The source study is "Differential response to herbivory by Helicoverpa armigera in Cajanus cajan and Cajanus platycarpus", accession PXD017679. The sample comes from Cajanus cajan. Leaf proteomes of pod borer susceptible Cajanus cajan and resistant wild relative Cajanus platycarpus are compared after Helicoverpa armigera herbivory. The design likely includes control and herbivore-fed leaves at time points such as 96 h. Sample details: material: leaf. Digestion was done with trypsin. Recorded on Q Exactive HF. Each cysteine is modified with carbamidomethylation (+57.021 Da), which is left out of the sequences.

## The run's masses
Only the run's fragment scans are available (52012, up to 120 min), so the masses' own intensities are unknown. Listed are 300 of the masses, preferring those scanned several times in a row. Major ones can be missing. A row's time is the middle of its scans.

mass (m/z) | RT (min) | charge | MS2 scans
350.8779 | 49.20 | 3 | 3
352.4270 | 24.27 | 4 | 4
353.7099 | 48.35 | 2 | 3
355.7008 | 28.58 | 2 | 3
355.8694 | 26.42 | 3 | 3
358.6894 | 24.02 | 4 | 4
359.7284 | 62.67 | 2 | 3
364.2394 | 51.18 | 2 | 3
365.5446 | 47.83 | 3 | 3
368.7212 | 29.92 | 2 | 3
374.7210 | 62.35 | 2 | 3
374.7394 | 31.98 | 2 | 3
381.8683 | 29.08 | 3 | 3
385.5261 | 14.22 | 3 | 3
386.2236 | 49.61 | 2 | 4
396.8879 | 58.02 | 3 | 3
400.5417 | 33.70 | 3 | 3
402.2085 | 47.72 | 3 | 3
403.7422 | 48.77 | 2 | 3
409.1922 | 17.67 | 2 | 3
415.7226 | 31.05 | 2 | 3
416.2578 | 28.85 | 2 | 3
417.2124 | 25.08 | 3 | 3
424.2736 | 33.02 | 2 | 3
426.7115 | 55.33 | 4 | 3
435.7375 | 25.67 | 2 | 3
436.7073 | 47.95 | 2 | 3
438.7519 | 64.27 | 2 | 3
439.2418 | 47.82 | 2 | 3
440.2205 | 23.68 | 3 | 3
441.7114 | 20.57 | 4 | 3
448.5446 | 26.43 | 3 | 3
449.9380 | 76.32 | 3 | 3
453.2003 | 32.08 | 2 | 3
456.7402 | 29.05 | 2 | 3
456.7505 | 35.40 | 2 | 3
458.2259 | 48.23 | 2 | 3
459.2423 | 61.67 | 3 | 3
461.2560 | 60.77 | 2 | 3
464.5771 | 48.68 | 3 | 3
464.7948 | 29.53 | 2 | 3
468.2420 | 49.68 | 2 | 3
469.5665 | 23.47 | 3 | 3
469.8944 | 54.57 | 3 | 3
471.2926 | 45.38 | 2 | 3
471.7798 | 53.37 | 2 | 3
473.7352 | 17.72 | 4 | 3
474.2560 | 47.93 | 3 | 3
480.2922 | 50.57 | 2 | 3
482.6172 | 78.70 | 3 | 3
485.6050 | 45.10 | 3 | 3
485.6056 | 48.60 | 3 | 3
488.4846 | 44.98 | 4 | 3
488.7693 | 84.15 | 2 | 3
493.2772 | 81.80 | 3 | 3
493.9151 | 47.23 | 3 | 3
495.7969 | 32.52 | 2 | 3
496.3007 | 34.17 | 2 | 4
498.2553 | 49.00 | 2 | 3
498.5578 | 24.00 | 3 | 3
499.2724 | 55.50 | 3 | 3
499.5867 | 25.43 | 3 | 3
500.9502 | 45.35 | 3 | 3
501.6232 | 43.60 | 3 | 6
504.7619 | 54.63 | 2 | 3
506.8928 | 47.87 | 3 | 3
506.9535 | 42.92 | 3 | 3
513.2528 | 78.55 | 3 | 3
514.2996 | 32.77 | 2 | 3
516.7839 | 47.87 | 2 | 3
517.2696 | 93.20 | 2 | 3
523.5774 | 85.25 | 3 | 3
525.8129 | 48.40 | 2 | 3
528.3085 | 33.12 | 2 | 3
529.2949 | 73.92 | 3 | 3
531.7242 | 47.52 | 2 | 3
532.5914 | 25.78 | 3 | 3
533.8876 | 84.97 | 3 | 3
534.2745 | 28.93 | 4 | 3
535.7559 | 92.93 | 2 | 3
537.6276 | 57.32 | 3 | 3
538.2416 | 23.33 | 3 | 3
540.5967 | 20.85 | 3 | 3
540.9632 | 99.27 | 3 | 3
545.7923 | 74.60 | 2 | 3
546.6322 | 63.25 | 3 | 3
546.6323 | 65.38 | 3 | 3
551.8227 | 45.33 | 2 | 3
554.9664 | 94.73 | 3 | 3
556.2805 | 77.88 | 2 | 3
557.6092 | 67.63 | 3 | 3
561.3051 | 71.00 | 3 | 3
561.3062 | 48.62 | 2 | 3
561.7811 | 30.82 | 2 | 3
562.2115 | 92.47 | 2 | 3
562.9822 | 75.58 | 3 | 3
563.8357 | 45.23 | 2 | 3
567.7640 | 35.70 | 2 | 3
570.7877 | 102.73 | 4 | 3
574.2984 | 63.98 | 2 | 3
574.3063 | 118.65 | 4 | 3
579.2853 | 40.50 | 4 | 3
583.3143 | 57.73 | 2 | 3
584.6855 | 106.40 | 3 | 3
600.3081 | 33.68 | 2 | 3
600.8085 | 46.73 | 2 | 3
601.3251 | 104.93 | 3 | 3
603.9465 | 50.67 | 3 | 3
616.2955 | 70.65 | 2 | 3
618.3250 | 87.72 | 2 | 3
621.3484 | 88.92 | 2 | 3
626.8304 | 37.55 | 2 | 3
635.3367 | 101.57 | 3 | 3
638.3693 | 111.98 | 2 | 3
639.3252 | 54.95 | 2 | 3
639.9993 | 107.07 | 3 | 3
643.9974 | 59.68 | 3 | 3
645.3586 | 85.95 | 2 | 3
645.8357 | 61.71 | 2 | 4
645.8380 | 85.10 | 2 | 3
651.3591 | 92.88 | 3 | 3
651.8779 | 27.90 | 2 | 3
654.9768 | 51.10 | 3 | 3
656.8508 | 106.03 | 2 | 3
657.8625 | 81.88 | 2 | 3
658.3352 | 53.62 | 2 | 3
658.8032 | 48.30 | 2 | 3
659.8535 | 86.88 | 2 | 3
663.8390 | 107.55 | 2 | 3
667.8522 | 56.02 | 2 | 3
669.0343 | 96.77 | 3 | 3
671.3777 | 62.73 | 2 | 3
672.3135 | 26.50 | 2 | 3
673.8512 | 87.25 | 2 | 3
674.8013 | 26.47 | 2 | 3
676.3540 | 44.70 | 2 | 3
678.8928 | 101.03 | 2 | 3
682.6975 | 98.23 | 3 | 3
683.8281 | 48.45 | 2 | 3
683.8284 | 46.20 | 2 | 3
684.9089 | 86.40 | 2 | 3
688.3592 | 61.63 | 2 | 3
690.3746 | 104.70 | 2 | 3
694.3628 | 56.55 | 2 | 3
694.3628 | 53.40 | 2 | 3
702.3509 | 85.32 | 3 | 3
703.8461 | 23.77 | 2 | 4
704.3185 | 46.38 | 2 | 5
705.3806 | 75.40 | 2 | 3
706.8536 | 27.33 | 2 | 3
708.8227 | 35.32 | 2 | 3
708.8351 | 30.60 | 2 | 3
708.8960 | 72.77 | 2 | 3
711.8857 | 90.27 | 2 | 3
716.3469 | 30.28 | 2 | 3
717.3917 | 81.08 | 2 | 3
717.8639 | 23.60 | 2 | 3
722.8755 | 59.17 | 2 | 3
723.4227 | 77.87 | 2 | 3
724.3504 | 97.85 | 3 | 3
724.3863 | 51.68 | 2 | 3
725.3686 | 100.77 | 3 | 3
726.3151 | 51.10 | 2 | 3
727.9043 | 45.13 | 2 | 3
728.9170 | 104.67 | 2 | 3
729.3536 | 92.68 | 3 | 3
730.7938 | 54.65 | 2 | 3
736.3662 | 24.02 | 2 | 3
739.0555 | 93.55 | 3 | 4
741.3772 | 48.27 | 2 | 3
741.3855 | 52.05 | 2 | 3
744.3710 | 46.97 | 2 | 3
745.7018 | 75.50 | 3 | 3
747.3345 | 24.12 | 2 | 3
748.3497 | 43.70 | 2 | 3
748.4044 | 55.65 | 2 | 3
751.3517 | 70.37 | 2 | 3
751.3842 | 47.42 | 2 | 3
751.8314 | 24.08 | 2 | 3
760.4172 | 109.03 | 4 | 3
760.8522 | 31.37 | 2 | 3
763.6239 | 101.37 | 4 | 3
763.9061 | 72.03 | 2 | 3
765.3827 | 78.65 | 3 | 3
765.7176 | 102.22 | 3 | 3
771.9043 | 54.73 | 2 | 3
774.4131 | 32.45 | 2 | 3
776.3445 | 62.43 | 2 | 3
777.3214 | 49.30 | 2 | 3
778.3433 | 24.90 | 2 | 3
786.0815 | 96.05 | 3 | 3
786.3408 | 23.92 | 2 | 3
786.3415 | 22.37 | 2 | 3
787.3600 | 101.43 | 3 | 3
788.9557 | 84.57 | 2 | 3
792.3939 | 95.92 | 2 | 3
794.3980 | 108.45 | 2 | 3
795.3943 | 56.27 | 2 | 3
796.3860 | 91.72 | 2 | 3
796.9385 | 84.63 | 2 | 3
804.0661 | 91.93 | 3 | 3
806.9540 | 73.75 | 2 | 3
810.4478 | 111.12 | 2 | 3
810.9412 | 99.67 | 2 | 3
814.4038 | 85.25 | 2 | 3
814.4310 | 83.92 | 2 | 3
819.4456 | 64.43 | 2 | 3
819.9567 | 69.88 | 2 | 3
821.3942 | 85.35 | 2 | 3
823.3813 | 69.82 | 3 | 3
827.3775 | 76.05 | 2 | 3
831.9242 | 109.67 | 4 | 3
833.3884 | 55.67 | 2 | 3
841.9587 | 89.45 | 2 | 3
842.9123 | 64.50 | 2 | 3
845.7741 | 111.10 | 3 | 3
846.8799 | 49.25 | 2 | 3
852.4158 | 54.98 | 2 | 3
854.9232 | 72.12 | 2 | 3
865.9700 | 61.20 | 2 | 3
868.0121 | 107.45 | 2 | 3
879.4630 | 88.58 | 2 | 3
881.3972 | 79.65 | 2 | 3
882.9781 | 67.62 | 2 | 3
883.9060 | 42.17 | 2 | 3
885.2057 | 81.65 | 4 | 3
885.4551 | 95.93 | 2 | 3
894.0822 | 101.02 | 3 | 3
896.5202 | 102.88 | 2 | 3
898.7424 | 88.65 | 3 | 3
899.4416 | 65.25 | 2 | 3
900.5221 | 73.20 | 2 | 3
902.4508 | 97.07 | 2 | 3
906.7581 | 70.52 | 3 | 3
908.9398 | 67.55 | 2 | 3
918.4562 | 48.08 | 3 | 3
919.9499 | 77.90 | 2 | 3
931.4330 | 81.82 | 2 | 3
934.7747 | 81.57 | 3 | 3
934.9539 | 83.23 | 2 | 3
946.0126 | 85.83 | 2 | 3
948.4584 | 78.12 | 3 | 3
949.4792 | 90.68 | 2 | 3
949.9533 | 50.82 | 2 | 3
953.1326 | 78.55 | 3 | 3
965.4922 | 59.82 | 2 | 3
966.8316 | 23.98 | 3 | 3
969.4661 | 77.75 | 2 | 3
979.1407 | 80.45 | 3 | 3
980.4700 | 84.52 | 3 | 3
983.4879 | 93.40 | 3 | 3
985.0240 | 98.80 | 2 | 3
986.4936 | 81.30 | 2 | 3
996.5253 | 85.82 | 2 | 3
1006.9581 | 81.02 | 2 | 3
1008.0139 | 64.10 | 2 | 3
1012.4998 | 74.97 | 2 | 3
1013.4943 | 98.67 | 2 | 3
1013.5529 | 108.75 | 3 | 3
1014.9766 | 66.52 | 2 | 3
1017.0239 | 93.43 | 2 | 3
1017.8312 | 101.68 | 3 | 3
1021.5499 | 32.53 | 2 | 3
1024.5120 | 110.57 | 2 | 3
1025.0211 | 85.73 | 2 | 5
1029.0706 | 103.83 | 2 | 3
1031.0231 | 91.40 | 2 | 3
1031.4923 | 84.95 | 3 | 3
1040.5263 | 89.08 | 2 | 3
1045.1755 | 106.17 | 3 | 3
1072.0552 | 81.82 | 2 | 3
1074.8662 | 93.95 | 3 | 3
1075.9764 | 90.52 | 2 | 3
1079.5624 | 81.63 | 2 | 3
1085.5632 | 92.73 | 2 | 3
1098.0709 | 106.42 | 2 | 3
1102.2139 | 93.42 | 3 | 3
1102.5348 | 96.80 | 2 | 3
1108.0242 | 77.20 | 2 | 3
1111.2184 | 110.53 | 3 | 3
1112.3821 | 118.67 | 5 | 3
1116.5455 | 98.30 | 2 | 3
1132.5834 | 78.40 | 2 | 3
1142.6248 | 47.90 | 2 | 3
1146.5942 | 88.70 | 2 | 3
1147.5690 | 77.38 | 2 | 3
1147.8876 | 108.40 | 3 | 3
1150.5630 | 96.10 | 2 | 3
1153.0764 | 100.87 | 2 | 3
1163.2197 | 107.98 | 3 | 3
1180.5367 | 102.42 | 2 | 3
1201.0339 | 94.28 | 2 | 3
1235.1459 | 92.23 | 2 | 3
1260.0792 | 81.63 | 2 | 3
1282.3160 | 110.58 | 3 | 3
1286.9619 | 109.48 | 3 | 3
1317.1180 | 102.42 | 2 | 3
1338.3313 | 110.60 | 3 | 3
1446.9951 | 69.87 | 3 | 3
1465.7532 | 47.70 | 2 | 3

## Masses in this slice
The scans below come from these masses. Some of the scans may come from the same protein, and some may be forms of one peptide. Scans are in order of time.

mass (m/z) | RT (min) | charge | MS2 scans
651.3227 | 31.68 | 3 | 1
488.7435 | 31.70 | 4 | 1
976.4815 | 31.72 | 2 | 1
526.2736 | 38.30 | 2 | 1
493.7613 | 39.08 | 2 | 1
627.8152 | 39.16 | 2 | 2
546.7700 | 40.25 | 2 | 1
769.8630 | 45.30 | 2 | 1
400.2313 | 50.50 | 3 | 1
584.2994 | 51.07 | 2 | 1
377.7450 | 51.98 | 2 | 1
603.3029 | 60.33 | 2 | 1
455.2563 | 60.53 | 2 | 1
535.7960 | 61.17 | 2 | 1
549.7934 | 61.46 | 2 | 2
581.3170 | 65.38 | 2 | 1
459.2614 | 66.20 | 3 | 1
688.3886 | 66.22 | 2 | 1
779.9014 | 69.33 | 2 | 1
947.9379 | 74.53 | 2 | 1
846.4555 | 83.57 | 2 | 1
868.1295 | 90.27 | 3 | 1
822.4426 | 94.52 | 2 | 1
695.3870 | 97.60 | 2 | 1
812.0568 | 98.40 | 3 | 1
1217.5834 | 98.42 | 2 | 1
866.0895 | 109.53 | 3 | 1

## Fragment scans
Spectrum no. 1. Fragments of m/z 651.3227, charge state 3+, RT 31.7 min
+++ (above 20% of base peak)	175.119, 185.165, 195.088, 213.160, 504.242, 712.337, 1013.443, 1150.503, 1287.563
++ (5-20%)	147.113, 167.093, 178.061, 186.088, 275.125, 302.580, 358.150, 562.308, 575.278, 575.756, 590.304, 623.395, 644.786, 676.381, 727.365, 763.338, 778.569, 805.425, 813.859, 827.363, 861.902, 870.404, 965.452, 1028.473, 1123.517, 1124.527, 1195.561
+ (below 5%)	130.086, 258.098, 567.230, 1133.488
Proposed peptide: LVLTTHHHWDHAGGNEK [99%]
Source protein: hydroxyacylglutathione hydrolase (KK1_005352, A0A151U099)
Assigned peaks: 130.09 = y1-NH3, 147.11 = y1, 185.17 = a2, 186.09 = int AGG, 213.16 = b2, 275.13 = int HH, 504.24 = y5, 575.28 = y6, 575.76 = y10²⁺, 712.34 = y7, 763.34 = y13²⁺, 813.86 = y14²⁺, 827.36 = y8, 870.40 = y15²⁺, 1013.44 = y9, 1150.50 = y10, 1287.56 = y11

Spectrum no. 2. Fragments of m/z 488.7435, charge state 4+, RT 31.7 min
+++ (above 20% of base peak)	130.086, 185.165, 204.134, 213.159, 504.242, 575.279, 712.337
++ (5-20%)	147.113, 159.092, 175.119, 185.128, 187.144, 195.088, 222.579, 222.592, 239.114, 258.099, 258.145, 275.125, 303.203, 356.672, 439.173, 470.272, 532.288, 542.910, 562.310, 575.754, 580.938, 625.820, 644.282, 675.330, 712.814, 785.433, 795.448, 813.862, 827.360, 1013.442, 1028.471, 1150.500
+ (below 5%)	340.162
Same neutral mass as scan 1, in a different charge state and at about the same time. Recurring here: scan 1's y5, y6, y7, y8, y9, y10, y10²⁺ and y14²⁺.
Proposed peptide: LVLTTHHHWDHAGGNEK [99%]
Source protein: hydroxyacylglutathione hydrolase (KK1_005352, A0A151U099)
Assigned peaks: 130.09 = y1-NH3, 147.11 = y1, 159.09 = W immonium, 185.17 = a2, 213.16 = b2, 239.11 = int TH, 258.15 = y2-H2O, 275.13 = int HH, 340.16 = int TTH, 356.67 = y7²⁺, 439.17 = int HWD, 504.24 = y5, 542.91 = y14³⁺, 575.28 = y6, 575.75 = y10²⁺, 644.28 = y11²⁺, 712.34 = y7, 712.81 = y12²⁺, 813.86 = y14²⁺, 827.36 = y8, 1013.44 = y9, 1150.50 = y10

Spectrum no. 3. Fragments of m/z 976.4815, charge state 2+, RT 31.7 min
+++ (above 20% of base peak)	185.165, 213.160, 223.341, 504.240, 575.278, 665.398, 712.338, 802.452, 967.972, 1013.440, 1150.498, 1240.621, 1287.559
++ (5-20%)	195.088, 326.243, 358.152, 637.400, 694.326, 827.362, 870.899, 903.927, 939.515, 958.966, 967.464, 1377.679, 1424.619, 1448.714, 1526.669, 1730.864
Same neutral mass as scan 1, at another charge and at about the same time. Recurring here: that scan's b2, y5, y6, y7, y8, y9, y10 and y11.
Proposed peptide: LVLTTHHHWDHAGGNEK [99%]
Source protein: hydroxyacylglutathione hydrolase (KK1_005352, A0A151U099)
Assigned peaks: 185.17 = a2, 213.16 = b2, 326.24 = b3, 504.24 = y5, 575.28 = y6, 637.40 = a6, 665.40 = b6, 694.33 = y7-H2O, 712.34 = y7, 802.45 = b7, 827.36 = y8, 939.52 = b8, 967.46 = precursor-H2O²⁺, 967.97 = precursor-NH3²⁺, 1013.44 = y9, 1150.50 = y10, 1240.62 = b10, 1287.56 = y11, 1377.68 = b11, 1424.62 = y12, 1448.71 = b12

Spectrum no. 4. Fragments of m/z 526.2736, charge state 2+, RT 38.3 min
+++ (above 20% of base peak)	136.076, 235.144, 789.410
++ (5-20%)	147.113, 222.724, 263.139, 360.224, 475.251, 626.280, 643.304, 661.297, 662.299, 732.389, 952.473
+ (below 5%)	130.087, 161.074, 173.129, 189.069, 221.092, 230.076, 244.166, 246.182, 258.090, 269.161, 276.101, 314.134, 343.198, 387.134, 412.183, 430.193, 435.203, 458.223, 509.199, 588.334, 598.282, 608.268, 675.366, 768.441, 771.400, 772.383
Proposed peptide: VYGGSIDNVK [99%]
Source protein: hydroxyacylglutathione hydrolase (KK1_005352, A0A151U099)
Assigned peaks: 130.09 = y1-NH3, 136.08 = Y immonium, 147.11 = y1, 221.09 = int YG, 230.08 = int DN, 235.14 = a2, 246.18 = y2, 263.14 = b2, 343.20 = y3-NH3, 360.22 = y3, 430.19 = int SIDN, 458.22 = y4-NH3, 475.25 = y4, 588.33 = y5, 675.37 = y6, 732.39 = y7, 771.40 = y8-H2O, 772.38 = y8-NH3, 789.41 = y8, 952.47 = y9

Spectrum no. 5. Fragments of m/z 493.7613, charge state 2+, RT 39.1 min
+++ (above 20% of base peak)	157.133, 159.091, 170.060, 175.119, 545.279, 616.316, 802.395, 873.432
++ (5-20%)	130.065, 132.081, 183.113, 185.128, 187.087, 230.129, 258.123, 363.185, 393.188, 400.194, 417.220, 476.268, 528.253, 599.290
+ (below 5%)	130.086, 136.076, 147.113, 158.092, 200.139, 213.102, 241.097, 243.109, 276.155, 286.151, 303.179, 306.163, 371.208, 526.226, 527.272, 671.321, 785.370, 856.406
Proposed peptide: LAWAQNQR [99%]
Source protein: hydroxyacylglutathione hydrolase (KK1_005352, A0A151U099)
Assigned peaks: 157.13 = a2, 158.09 = y1-NH3, 159.09 = W immonium, 175.12 = y1, 185.13 = b2, 230.13 = int AW-CO, 243.11 = int QN, 258.12 = int AW, 286.15 = y2-NH3, 303.18 = y2, 371.21 = b3, 393.19 = y6-NH3²⁺, 400.19 = y3-NH3, 417.22 = y3, 527.27 = y4-H2O, 528.25 = y4-NH3, 545.28 = y4, 599.29 = y5-NH3, 616.32 = y5, 785.37 = y6-NH3, 802.40 = y6, 856.41 = y7-NH3, 873.43 = y7

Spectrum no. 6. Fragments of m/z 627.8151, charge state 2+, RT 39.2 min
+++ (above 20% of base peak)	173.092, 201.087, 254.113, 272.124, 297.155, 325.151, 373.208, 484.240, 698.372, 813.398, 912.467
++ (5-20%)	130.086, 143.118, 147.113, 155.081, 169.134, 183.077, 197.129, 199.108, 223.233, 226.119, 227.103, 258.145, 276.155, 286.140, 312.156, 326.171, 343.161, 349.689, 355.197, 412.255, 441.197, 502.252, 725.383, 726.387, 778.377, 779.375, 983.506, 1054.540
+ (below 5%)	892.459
Proposed peptide: EAAAVDPVEPEK [99%]
Source protein: hydroxyacylglutathione hydrolase (KK1_005352, A0A151U099)
Assigned peaks: 130.09 = y1-NH3, 147.11 = y1, 169.13 = int PV-CO, 173.09 = a2, 183.08 = b2-H2O, 197.13 = int PV, 199.11 = int EP-CO, 201.09 = b2, 227.10 = int EP, 254.11 = b3-H2O, 258.15 = y2-H2O, 272.12 = b3, 276.16 = y2, 286.14 = int AVD, 312.16 = int VDP, 325.15 = b4-H2O, 326.17 = int PVE, 343.16 = b4, 349.69 = y6²⁺, 355.20 = y3-H2O, 373.21 = y3, 441.20 = int DPVE, 484.24 = y4-H2O, 502.25 = y4, 698.37 = y6, 813.40 = y7, 912.47 = y8, 983.51 = y9, 1054.54 = y10

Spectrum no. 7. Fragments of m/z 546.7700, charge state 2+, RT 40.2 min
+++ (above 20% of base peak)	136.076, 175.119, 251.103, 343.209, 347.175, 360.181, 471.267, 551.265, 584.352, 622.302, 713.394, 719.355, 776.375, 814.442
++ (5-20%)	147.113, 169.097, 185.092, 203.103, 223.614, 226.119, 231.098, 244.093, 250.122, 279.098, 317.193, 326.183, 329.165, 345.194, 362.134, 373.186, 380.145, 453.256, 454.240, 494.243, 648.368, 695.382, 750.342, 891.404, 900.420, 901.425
Proposed peptide: DYTEIQPAR [99%]
Source protein: Methyltransferase type 11 domain-containing protein (KK1_044158, A0A151QX03)
Assigned peaks: 136.08 = Y immonium, 169.10 = int PA, 175.12 = y1, 203.10 = int TE-CO, 226.12 = int QP, 231.10 = int TE, 251.10 = a2, 279.10 = b2, 326.18 = y3-NH3, 343.21 = y3, 362.13 = b3-H2O, 380.15 = b3, 453.26 = y4-H2O, 454.24 = y4-NH3, 471.27 = y4, 584.35 = y5, 695.38 = y6-H2O, 713.39 = y6, 814.44 = y7

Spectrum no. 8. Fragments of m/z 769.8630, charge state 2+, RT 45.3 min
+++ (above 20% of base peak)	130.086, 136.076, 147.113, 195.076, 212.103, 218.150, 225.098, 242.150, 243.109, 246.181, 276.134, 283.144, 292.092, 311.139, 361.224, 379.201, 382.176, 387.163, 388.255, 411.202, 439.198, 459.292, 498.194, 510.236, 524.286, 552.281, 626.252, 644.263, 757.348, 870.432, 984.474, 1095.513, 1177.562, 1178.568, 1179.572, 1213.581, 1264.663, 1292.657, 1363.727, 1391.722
Proposed peptide: NPNTQNLLEQGSHS [99%]
Source protein: Inositol transporter 1 (KK1_019670, A0A151TDB8)
Assigned peaks: 195.08 = b2-NH3, 212.10 = b2, 225.10 = y2-H2O, 243.11 = y2, 387.16 = y4, 498.19 = y5-NH3, 626.25 = y6-H2O, 644.26 = y6, 757.35 = y7, 870.43 = y8, 984.47 = y9, 1095.51 = y10-NH3, 1213.58 = y11

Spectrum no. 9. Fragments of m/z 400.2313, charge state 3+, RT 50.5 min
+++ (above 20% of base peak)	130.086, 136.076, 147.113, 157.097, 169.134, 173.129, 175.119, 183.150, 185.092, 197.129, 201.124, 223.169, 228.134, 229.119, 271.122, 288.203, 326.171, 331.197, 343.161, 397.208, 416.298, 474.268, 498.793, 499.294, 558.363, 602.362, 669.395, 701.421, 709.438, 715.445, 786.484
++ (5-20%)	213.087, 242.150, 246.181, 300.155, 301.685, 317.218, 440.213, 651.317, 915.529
Proposed peptide: SPVEALGEIRK [99%]
Source protein: hydroxyacylglutathione hydrolase (KK1_005352, A0A151U099)
Assigned peaks: 130.09 = y1-NH3, 147.11 = y1, 157.10 = a2, 185.09 = b2, 242.15 = int ALG, 300.16 = int VEA, 301.69 = y5²⁺, 326.17 = int PVE, 397.21 = int PVEA, 416.30 = y3, 498.79 = y9-H2O²⁺, 602.36 = y5, 715.45 = y6, 786.48 = y7, 915.53 = y8

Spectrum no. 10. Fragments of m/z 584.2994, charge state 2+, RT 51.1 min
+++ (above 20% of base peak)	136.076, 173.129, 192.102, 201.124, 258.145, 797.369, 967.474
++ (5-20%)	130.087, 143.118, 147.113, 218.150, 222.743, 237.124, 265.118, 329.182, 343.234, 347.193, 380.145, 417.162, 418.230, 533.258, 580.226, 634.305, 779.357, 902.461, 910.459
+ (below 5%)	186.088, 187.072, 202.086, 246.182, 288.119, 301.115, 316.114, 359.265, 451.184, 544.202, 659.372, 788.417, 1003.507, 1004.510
Proposed peptide: SLGIYTDAEAK [99%]
Source protein: Chalcone-flavonone isomerase family protein (KK1_031287, A0A151RX53)
Assigned peaks: 130.09 = y1-NH3, 136.08 = Y immonium, 147.11 = y1, 173.13 = a2, 187.07 = int DA, 201.12 = b2, 218.15 = y2, 237.12 = int YT-CO, 258.15 = b3, 265.12 = int YT, 288.12 = int TDA, 316.11 = int DAE, 329.18 = y3-H2O, 347.19 = y3, 380.15 = int YTD, 417.16 = int TDAE, 418.23 = y4, 451.18 = int YTDA, 533.26 = y5, 634.31 = y6, 779.36 = y7-H2O, 797.37 = y7, 910.46 = y8, 967.47 = y9

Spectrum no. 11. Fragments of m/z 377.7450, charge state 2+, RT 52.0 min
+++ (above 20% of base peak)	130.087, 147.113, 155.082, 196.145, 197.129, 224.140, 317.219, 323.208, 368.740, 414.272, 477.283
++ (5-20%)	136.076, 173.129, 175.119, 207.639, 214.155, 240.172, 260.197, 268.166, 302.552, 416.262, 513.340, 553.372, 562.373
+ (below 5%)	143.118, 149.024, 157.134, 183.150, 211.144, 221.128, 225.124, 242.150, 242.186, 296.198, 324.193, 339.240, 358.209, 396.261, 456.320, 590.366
Proposed peptide: QLVPGIK [90%]
Source protein: hydroxyacylglutathione hydrolase (KK1_005352, A0A151U099)
Assigned peaks: 130.09 = y1-NH3, 147.11 = y1, 155.08 = int PG, 197.13 = int VP, 207.64 = y4²⁺, 214.16 = a2, 224.14 = b2-H2O, 225.12 = b2-NH3, 242.15 = b2, 242.19 = y2-H2O, 260.20 = y2, 268.17 = int PGI, 317.22 = y3, 323.21 = b3-H2O, 324.19 = b3-NH3, 368.74 = precursor-H2O²⁺, 396.26 = y4-H2O, 414.27 = y4, 477.28 = b5-H2O, 513.34 = y5, 590.37 = b6-H2O

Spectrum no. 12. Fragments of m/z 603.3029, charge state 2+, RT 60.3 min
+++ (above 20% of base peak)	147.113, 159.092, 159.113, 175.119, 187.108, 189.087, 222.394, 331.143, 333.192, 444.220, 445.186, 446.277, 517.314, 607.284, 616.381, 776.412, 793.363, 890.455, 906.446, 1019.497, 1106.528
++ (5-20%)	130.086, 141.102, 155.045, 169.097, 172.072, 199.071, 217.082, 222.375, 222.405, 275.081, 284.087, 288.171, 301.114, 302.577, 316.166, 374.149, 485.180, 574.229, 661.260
Proposed peptide: VSENCVAIWK [99%]
Source protein: Chalcone-flavonone isomerase family protein (KK1_031287, A0A151RX53)
Assigned peaks: 130.09 = y1-NH3, 147.11 = y1, 159.09 = W immonium, 159.11 = a2, 169.10 = b2-H2O, 187.11 = b2, 189.09 = int SE-CO, 199.07 = int SE-H2O, 217.08 = int SE, 275.08 = int NC, 316.17 = y2-NH3, 331.14 = int CVA, 333.19 = y2, 374.15 = int NCV, 445.19 = int NCVA, 446.28 = y3, 517.31 = y4, 616.38 = y5, 776.41 = y6, 890.46 = y7, 1019.50 = y8, 1106.53 = y9

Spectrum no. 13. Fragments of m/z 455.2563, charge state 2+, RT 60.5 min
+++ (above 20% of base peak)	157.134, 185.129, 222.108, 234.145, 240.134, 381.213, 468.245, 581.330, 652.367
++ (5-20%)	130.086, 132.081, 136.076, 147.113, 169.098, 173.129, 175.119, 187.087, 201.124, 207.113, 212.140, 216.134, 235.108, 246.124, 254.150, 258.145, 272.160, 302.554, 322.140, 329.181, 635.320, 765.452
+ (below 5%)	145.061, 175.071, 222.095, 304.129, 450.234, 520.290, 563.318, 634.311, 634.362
Proposed peptide: GSLAISFSK [99%]
Source protein: Chalcone-flavonone isomerase family protein (KK1_031287, A0A151RX53)
Assigned peaks: 130.09 = y1-NH3, 145.06 = b2, 147.11 = y1, 157.13 = int LA-CO, 173.13 = int SL-CO, 185.13 = int LA, 201.12 = int SL, 207.11 = int SF-CO, 216.13 = y2-H2O, 234.15 = y2, 235.11 = int SF, 240.13 = b3-H2O, 254.15 = int SLA-H2O, 258.15 = b3, 272.16 = int SLA, 304.13 = int SFS-H2O, 322.14 = int SFS, 329.18 = b4, 381.21 = y3, 450.23 = y4-H2O, 468.25 = y4, 563.32 = y5-H2O, 581.33 = y5, 634.36 = y6-H2O, 652.37 = y6, 765.45 = y7

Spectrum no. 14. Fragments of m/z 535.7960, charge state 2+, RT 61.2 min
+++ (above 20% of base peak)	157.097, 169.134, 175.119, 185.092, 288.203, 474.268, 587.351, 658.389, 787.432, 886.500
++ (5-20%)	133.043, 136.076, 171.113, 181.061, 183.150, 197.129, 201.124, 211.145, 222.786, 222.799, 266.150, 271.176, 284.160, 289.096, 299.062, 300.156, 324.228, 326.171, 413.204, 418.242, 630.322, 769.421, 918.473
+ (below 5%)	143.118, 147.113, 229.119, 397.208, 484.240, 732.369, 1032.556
Compared with scan 9, the neutral mass is about 128.09 Da lighter. Shared peaks include that scan's b2. Moved by the same mass: that scan's y3 to 288.20 (y2 here), y5 to 474.27 (y4 here), y6 to 587.35 (y5 here), y7 to 658.39 (y6 here), y8 to 787.43 (y7 here).
Proposed peptide: SPVEALGEIR [99%]
Source protein: hydroxyacylglutathione hydrolase (KK1_005352, A0A151U099)
Assigned peaks: 143.12 = int LG-CO, 157.10 = a2, 169.13 = int PV-CO, 171.11 = int LG, 175.12 = y1, 185.09 = b2, 197.13 = int PV, 201.12 = int VE-CO, 229.12 = int VE, 266.15 = b3-H2O, 271.18 = y2-NH3, 284.16 = b3, 288.20 = y2, 300.16 = int VEA, 326.17 = int PVE, 397.21 = int PVEA, 413.20 = b4, 474.27 = y4, 484.24 = b5, 587.35 = y5, 658.39 = y6, 769.42 = y7-H2O, 787.43 = y7, 886.50 = y8

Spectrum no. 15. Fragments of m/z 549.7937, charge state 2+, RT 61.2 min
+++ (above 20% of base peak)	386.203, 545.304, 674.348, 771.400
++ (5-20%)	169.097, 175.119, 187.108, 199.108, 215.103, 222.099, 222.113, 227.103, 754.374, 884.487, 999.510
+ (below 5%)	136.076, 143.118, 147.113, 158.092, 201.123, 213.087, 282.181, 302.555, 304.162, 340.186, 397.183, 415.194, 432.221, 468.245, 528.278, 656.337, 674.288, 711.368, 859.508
Proposed peptide: VDLPELQER [99%]
Source protein: hydroxyacylglutathione hydrolase (KK1_005352, A0A151U099)
Assigned peaks: 158.09 = y1-NH3, 175.12 = y1, 187.11 = a2, 199.11 = int PE-CO, 215.10 = b2, 227.10 = int PE, 304.16 = y2, 340.19 = int LPE, 386.20 = y6²⁺, 415.19 = y3-NH3, 432.22 = y3, 468.25 = int PELQ, 528.28 = y4-NH3, 545.30 = y4, 656.34 = y5-H2O, 674.35 = y5, 754.37 = y6-NH3, 771.40 = y6, 884.49 = y7, 999.51 = y8

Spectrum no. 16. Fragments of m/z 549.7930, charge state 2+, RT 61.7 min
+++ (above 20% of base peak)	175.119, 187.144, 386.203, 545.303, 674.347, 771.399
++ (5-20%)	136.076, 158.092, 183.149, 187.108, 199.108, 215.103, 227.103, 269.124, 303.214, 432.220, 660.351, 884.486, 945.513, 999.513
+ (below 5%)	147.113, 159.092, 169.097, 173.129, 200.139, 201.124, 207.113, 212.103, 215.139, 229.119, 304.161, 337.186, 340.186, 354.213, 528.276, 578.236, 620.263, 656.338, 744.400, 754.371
The same precursor as scan 15. The peaks in common include scan 15's y2, y3, y4, y5, y6, y6²⁺, y7 and y8.
Proposed peptide: VDLPELQER [99%]
Source protein: hydroxyacylglutathione hydrolase (KK1_005352, A0A151U099)
Assigned peaks: 158.09 = y1-NH3, 175.12 = y1, 187.11 = a2, 199.11 = int PE-CO, 201.12 = int DL-CO, 215.10 = b2, 227.10 = int PE, 229.12 = int DL, 304.16 = y2, 340.19 = int LPE, 386.20 = y6²⁺, 432.22 = y3, 528.28 = y4-NH3, 545.30 = y4, 656.34 = y5-H2O, 674.35 = y5, 754.37 = y6-NH3, 771.40 = y6, 884.49 = y7, 999.51 = y8

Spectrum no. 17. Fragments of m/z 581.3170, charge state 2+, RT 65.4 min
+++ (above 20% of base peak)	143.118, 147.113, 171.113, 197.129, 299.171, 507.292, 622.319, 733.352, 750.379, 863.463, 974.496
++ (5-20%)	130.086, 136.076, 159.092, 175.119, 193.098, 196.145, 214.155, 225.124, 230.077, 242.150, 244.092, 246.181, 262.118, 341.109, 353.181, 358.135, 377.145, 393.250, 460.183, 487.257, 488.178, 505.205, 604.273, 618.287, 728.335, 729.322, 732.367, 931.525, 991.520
Proposed peptide: GLQIQDNFVK [99%]
Source protein: Chalcone-flavonone isomerase family protein (KK1_031287, A0A151RX53)
Assigned peaks: 130.09 = y1-NH3, 143.12 = a2, 147.11 = y1, 171.11 = b2, 214.16 = int LQ-CO, 230.08 = int DN, 242.15 = int LQ, 244.09 = int QD, 246.18 = y2, 262.12 = int NF, 299.17 = b3, 358.14 = int QDN, 377.15 = int DNF, 393.25 = y3, 487.26 = y8-H2O²⁺, 505.21 = int QDNF, 507.29 = y4, 622.32 = y5, 732.37 = y6-H2O, 733.35 = y6-NH3, 750.38 = y6, 863.46 = y7, 974.50 = y8-NH3, 991.52 = y8

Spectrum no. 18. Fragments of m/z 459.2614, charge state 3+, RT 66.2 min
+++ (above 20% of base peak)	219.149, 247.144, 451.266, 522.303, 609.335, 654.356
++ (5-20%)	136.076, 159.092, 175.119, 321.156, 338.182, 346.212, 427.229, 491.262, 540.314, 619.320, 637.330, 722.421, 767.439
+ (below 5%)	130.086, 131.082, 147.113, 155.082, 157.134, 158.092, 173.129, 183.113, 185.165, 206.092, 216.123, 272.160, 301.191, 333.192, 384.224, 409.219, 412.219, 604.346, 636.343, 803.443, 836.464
Proposed peptide: no peptide assigned

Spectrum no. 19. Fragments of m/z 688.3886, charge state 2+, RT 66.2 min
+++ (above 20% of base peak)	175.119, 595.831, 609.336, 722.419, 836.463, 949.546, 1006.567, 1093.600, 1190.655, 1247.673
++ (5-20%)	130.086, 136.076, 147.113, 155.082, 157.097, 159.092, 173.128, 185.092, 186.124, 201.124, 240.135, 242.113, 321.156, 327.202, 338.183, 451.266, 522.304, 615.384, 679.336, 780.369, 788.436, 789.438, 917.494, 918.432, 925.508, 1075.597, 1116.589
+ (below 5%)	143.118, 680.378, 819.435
Proposed peptide: unassigned

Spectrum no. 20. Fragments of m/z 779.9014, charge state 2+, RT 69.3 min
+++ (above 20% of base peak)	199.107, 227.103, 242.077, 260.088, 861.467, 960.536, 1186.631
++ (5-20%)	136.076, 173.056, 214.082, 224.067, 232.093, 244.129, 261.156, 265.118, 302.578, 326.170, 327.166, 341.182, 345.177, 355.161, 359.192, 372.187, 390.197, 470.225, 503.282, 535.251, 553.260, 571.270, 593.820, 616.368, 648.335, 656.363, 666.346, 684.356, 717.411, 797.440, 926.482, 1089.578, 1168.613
Proposed peptide: DGSIPEVGSTIIENK [99%]
Source protein: Chalcone-flavonone isomerase family protein (KK1_031287, A0A151RX53)
Assigned peaks: 173.06 = b2, 199.11 = int PE-CO, 227.10 = int PE, 232.09 = a3, 242.08 = b3-H2O, 244.13 = y2-NH3, 260.09 = b3, 261.16 = y2, 326.17 = int PEV, 345.18 = int VGST, 355.16 = b4-H2O, 359.19 = int GSTI, 372.19 = y3-H2O, 390.20 = y3, 470.23 = b5, 503.28 = y4, 571.27 = int PEVGST, 593.82 = y11²⁺, 616.37 = y5, 717.41 = y6, 861.47 = y8, 960.54 = y9, 1089.58 = y10, 1168.61 = y11-H2O, 1186.63 = y11

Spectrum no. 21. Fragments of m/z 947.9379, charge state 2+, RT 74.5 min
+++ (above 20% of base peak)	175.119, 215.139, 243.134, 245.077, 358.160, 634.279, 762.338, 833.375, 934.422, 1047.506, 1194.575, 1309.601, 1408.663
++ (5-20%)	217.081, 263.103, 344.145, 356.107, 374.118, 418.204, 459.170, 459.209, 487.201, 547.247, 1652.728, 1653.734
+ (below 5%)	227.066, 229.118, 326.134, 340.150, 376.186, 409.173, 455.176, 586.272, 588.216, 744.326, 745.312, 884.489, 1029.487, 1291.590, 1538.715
Proposed peptide: LEDEVDFLTAQSEQDR [99%]
Source protein: Inositol transporter 1 (KK1_019670, A0A151TDB8)
Assigned peaks: 175.12 = y1, 215.14 = a2, 217.08 = int SE, 227.07 = int ED-H2O, 229.12 = int EV, 243.13 = b2, 245.08 = int ED, 263.10 = int DF, 326.13 = int DEV-H2O, 340.15 = b3-H2O, 344.15 = int DEV, 356.11 = int EDE-H2O, 358.16 = b3, 374.12 = int EDE, 376.19 = int DFL, 418.20 = y3, 459.17 = int DEVD, 459.21 = a4, 487.20 = b4, 547.25 = y4, 586.27 = b5, 634.28 = y5, 744.33 = y6-H2O, 745.31 = y6-NH3, 762.34 = y6, 833.38 = y7, 934.42 = y8, 1029.49 = y9-H2O, 1047.51 = y9, 1194.58 = y10, 1291.59 = y11-H2O, 1309.60 = y11, 1408.66 = y12, 1652.73 = y14, 1653.73 = y14 iso1

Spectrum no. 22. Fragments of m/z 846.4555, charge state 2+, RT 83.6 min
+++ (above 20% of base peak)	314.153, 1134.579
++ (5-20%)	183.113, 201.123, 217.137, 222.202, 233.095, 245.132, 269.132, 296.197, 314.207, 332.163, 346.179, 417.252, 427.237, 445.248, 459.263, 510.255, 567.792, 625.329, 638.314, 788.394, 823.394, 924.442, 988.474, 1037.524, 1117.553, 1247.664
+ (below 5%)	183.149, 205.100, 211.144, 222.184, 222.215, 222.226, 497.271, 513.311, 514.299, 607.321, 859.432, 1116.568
Proposed peptide: no confident match

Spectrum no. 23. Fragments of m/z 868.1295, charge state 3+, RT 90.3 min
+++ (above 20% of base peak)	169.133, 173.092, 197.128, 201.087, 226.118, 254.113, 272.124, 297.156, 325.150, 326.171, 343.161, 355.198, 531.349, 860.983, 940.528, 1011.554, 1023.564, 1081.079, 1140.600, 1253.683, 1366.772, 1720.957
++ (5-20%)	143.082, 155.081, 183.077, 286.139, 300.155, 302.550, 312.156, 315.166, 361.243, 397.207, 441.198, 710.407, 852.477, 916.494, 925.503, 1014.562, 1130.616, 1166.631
Compared with scan 6, the neutral mass is about 1347.75 Da heavier. Shared peaks include that scan's b2, b3 and b4. Moved by the same mass, divided by the ion's charge: scan 6's y3 to 1720.96 (y16 here), y6²⁺ to 1023.56 (y19²⁺ here).
Proposed peptide: EAAAVDPVEPEKLLEAANSHGLTLK [99%]
Source protein: hydroxyacylglutathione hydrolase (KK1_005352, A0A151U099)
Assigned peaks: 143.08 = int AA, 169.13 = int PV-CO, 173.09 = a2, 183.08 = b2-H2O, 197.13 = int PV, 201.09 = b2, 254.11 = b3-H2O, 272.12 = b3, 286.14 = int AVD, 312.16 = int VDP, 315.17 = a4, 325.15 = b4-H2O, 326.17 = int PVE, 343.16 = b4, 355.20 = int PEK, 361.24 = y3, 441.20 = int DPVE, 531.35 = y5, 710.41 = int PEKLLE, 852.48 = y16-NH3²⁺, 860.98 = y16²⁺, 916.49 = y17-H2O²⁺, 925.50 = y17²⁺, 940.53 = y9, 1011.55 = y10, 1014.56 = y19-H2O²⁺, 1023.56 = y19²⁺, 1081.08 = y20²⁺, 1130.62 = y21²⁺, 1140.60 = y11, 1253.68 = y12, 1366.77 = y13, 1720.96 = y16

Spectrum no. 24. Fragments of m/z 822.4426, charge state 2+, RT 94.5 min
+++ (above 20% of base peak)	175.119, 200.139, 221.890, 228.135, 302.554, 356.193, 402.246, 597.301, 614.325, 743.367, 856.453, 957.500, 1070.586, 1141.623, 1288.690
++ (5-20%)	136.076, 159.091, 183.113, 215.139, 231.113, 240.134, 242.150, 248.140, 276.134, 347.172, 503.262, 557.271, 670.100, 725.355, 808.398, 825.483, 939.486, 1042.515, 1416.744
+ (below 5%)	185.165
Proposed peptide: NLQFALTLEPDNLR [99%]
Source protein: hydroxyacylglutathione hydrolase (KK1_005352, A0A151U099)
Assigned peaks: 175.12 = y1, 200.14 = a2, 215.14 = int LT, 228.14 = b2, 242.15 = int LQ, 248.14 = int QF-CO, 276.13 = int QF, 347.17 = int QFA, 356.19 = b3, 402.25 = y3, 503.26 = b4, 557.27 = b5-NH3, 597.30 = y5-NH3, 614.33 = y5, 725.36 = y6-H2O, 743.37 = y6, 856.45 = y7, 939.49 = y8-H2O, 957.50 = y8, 1070.59 = y9, 1141.62 = y10, 1288.69 = y11, 1416.74 = y12

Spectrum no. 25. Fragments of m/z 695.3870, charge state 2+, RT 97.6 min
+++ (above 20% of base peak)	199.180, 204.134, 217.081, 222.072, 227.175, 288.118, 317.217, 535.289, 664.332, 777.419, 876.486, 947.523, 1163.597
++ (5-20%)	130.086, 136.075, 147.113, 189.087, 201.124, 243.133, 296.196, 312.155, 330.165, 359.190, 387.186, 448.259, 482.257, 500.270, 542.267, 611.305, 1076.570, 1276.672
Proposed peptide: LLSEAVLESMIGK [99%]
Source protein: Chalcone-flavonone isomerase family protein (KK1_031287, A0A151RX53)
Assigned peaks: 130.09 = y1-NH3, 147.11 = y1, 189.09 = int SE-CO, 199.18 = a2, 201.12 = int LS, 204.13 = y2, 217.08 = int SE, 227.18 = b2, 243.13 = int LE, 288.12 = int SEA, 296.20 = b3-H2O, 312.16 = int LSE-H2O, 317.22 = y3, 330.17 = int LSE, 387.19 = int SEAV, 448.26 = y4, 535.29 = y5, 664.33 = y6, 777.42 = y7, 876.49 = y8, 947.52 = y9, 1076.57 = y10, 1163.60 = y11, 1276.67 = y12

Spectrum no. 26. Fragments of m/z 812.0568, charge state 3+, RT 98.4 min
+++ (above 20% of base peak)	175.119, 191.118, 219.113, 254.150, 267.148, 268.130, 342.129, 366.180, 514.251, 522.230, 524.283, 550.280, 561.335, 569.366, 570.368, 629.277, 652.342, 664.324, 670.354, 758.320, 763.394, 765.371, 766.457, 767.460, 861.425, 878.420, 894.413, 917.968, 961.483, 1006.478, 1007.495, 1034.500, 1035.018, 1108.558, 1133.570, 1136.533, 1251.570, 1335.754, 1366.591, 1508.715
Proposed peptide: QAGQATIPSTIDDELETNPFMR [90%]
Source protein: hydroxyacylglutathione hydrolase (KK1_005352, A0A151U099)
Assigned peaks: 175.12 = y1, 514.25 = int PSTID, 550.28 = y4, 629.28 = int PSTIDD, 652.34 = b7-H2O, 664.32 = y5, 670.35 = b7, 765.37 = y6, 894.41 = y7, 1007.50 = y8, 1136.53 = y9, 1251.57 = y10, 1366.59 = y11

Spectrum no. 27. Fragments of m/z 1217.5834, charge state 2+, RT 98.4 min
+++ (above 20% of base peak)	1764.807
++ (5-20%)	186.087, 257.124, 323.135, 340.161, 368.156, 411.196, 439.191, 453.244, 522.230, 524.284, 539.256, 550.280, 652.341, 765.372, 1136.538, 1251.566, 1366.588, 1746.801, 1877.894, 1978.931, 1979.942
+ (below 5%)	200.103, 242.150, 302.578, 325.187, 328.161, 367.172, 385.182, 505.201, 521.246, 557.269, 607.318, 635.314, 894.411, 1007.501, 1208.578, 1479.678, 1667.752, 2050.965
Same neutral mass as scan 26, at another charge and at about the same time. The peaks in common include scan 26's y4, y6, y7, y8, y9, y10 and y11.
Proposed peptide: QAGQATIPSTIDDELETNPFMR [99%]
Source protein: hydroxyacylglutathione hydrolase (KK1_005352, A0A151U099)
Assigned peaks: 186.09 = int GQ, 200.10 = b2, 257.12 = b3, 328.16 = int AGQA, 367.17 = b4-H2O, 368.16 = b4-NH3, 385.18 = b4, 439.19 = b5-NH3, 539.26 = b6-H2O, 550.28 = y4, 557.27 = b6, 652.34 = b7-H2O, 765.37 = y6, 894.41 = y7, 1007.50 = y8, 1136.54 = y9, 1208.58 = precursor-H2O²⁺, 1251.57 = y10, 1366.59 = y11, 1479.68 = y12, 1667.75 = y14, 1746.80 = y15-H2O, 1764.81 = y15, 1877.89 = y16, 1978.93 = y17, 1979.94 = y17 iso1

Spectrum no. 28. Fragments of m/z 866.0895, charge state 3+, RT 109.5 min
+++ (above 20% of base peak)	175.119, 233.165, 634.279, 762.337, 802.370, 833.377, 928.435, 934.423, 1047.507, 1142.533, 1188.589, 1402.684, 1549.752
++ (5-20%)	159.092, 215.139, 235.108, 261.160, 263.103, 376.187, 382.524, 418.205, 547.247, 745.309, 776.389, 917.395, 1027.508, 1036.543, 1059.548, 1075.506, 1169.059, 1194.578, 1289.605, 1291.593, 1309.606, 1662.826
Against scan 21, the neutral mass is about 701.39 Da heavier. The peaks in common include that scan's y4, y5, y6, y7, y8, y9, y10 and y11. Moved by the same mass: scan 21's b3 to 1059.55 (b9 here), b4 to 1188.59 (b10 here).
Proposed peptide: IFDVARLEDEVDFLTAQSEQDR [99%]
Source protein: Inositol transporter 1 (KK1_019670, A0A151TDB8)
Assigned peaks: 175.12 = y1, 215.14 = int LT, 233.17 = a2, 235.11 = int FD-CO, 261.16 = b2, 263.10 = int FD, 376.19 = b3, 418.21 = y3, 547.25 = y4, 634.28 = y5, 745.31 = y6-NH3, 762.34 = y6, 833.38 = y7, 917.40 = y8-NH3, 934.42 = y8, 1047.51 = y9, 1059.55 = b9, 1188.59 = b10, 1194.58 = y10, 1291.59 = y11-H2O, 1309.61 = y11, 1402.68 = b12, 1549.75 = b13, 1662.83 = b14

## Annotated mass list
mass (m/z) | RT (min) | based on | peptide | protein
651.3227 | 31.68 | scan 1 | LVLTTHHHWDHAGGNEK | hydroxyacylglutathione hydrolase (A0A151U099)
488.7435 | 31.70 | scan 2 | LVLTTHHHWDHAGGNEK | hydroxyacylglutathione hydrolase (A0A151U099)
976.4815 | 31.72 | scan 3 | LVLTTHHHWDHAGGNEK | hydroxyacylglutathione hydrolase (A0A151U099)
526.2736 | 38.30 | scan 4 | VYGGSIDNVK | hydroxyacylglutathione hydrolase (A0A151U099)
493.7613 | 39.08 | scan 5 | LAWAQNQR | hydroxyacylglutathione hydrolase (A0A151U099)
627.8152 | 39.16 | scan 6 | EAAAVDPVEPEK | hydroxyacylglutathione hydrolase (A0A151U099)
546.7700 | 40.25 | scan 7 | DYTEIQPAR | Methyltransferase type 11 domain-containing protein (A0A151QX03)
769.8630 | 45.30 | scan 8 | NPNTQNLLEQGSHS | Inositol transporter 1 (A0A151TDB8)
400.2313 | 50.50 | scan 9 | SPVEALGEIRK | hydroxyacylglutathione hydrolase (A0A151U099)
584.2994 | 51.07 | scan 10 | SLGIYTDAEAK | Chalcone-flavonone isomerase family protein (A0A151RX53)
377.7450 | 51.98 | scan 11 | QLVPGIK | hydroxyacylglutathione hydrolase (A0A151U099)
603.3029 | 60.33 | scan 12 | VSENCVAIWK | Chalcone-flavonone isomerase family protein (A0A151RX53)
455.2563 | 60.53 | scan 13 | GSLAISFSK | Chalcone-flavonone isomerase family protein (A0A151RX53)
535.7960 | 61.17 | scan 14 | SPVEALGEIR | hydroxyacylglutathione hydrolase (A0A151U099)
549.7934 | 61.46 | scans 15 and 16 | VDLPELQER | hydroxyacylglutathione hydrolase (A0A151U099)
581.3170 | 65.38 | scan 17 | GLQIQDNFVK | Chalcone-flavonone isomerase family protein (A0A151RX53)
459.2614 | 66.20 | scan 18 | not assigned | -
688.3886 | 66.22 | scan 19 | not assigned | -
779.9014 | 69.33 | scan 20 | DGSIPEVGSTIIENK | Chalcone-flavonone isomerase family protein (A0A151RX53)
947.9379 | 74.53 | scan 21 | LEDEVDFLTAQSEQDR | Inositol transporter 1 (A0A151TDB8)
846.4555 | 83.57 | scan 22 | not assigned | -
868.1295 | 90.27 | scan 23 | EAAAVDPVEPEKLLEAANSHGLTLK | hydroxyacylglutathione hydrolase (A0A151U099)
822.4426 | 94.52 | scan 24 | NLQFALTLEPDNLR | hydroxyacylglutathione hydrolase (A0A151U099)
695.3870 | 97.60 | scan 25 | LLSEAVLESMIGK | Chalcone-flavonone isomerase family protein (A0A151RX53)
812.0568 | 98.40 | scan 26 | QAGQATIPSTIDDELETNPFMR | hydroxyacylglutathione hydrolase (A0A151U099)
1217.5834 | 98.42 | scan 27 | QAGQATIPSTIDDELETNPFMR | hydroxyacylglutathione hydrolase (A0A151U099)
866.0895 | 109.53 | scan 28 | IFDVARLEDEVDFLTAQSEQDR | Inositol transporter 1 (A0A151TDB8)

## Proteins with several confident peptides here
- Scans 1, 2, 3, 4, 5, 6, 9, 11, 14, 15, 16, 23, 24, 26 and 27: 11 peptides of hydroxyacylglutathione hydrolase (KK1_005352, A0A151U099). These scans cover residues 24-65, 68-84, 142-155, 160-198 and 203-213 of its 220 residues.
- Scans 8, 21 and 28: 3 peptides of Inositol transporter 1 (KK1_019670, A0A151TDB8). These scans cover residues 212-233 and 463-476 of its 476 residues.
- Scans 10, 12, 13, 17, 20 and 25: 6 peptides of Chalcone-flavonone isomerase family protein (KK1_031287, A0A151RX53). These scans cover residues 63-72, 136-156 and 184-220 of its 248 residues.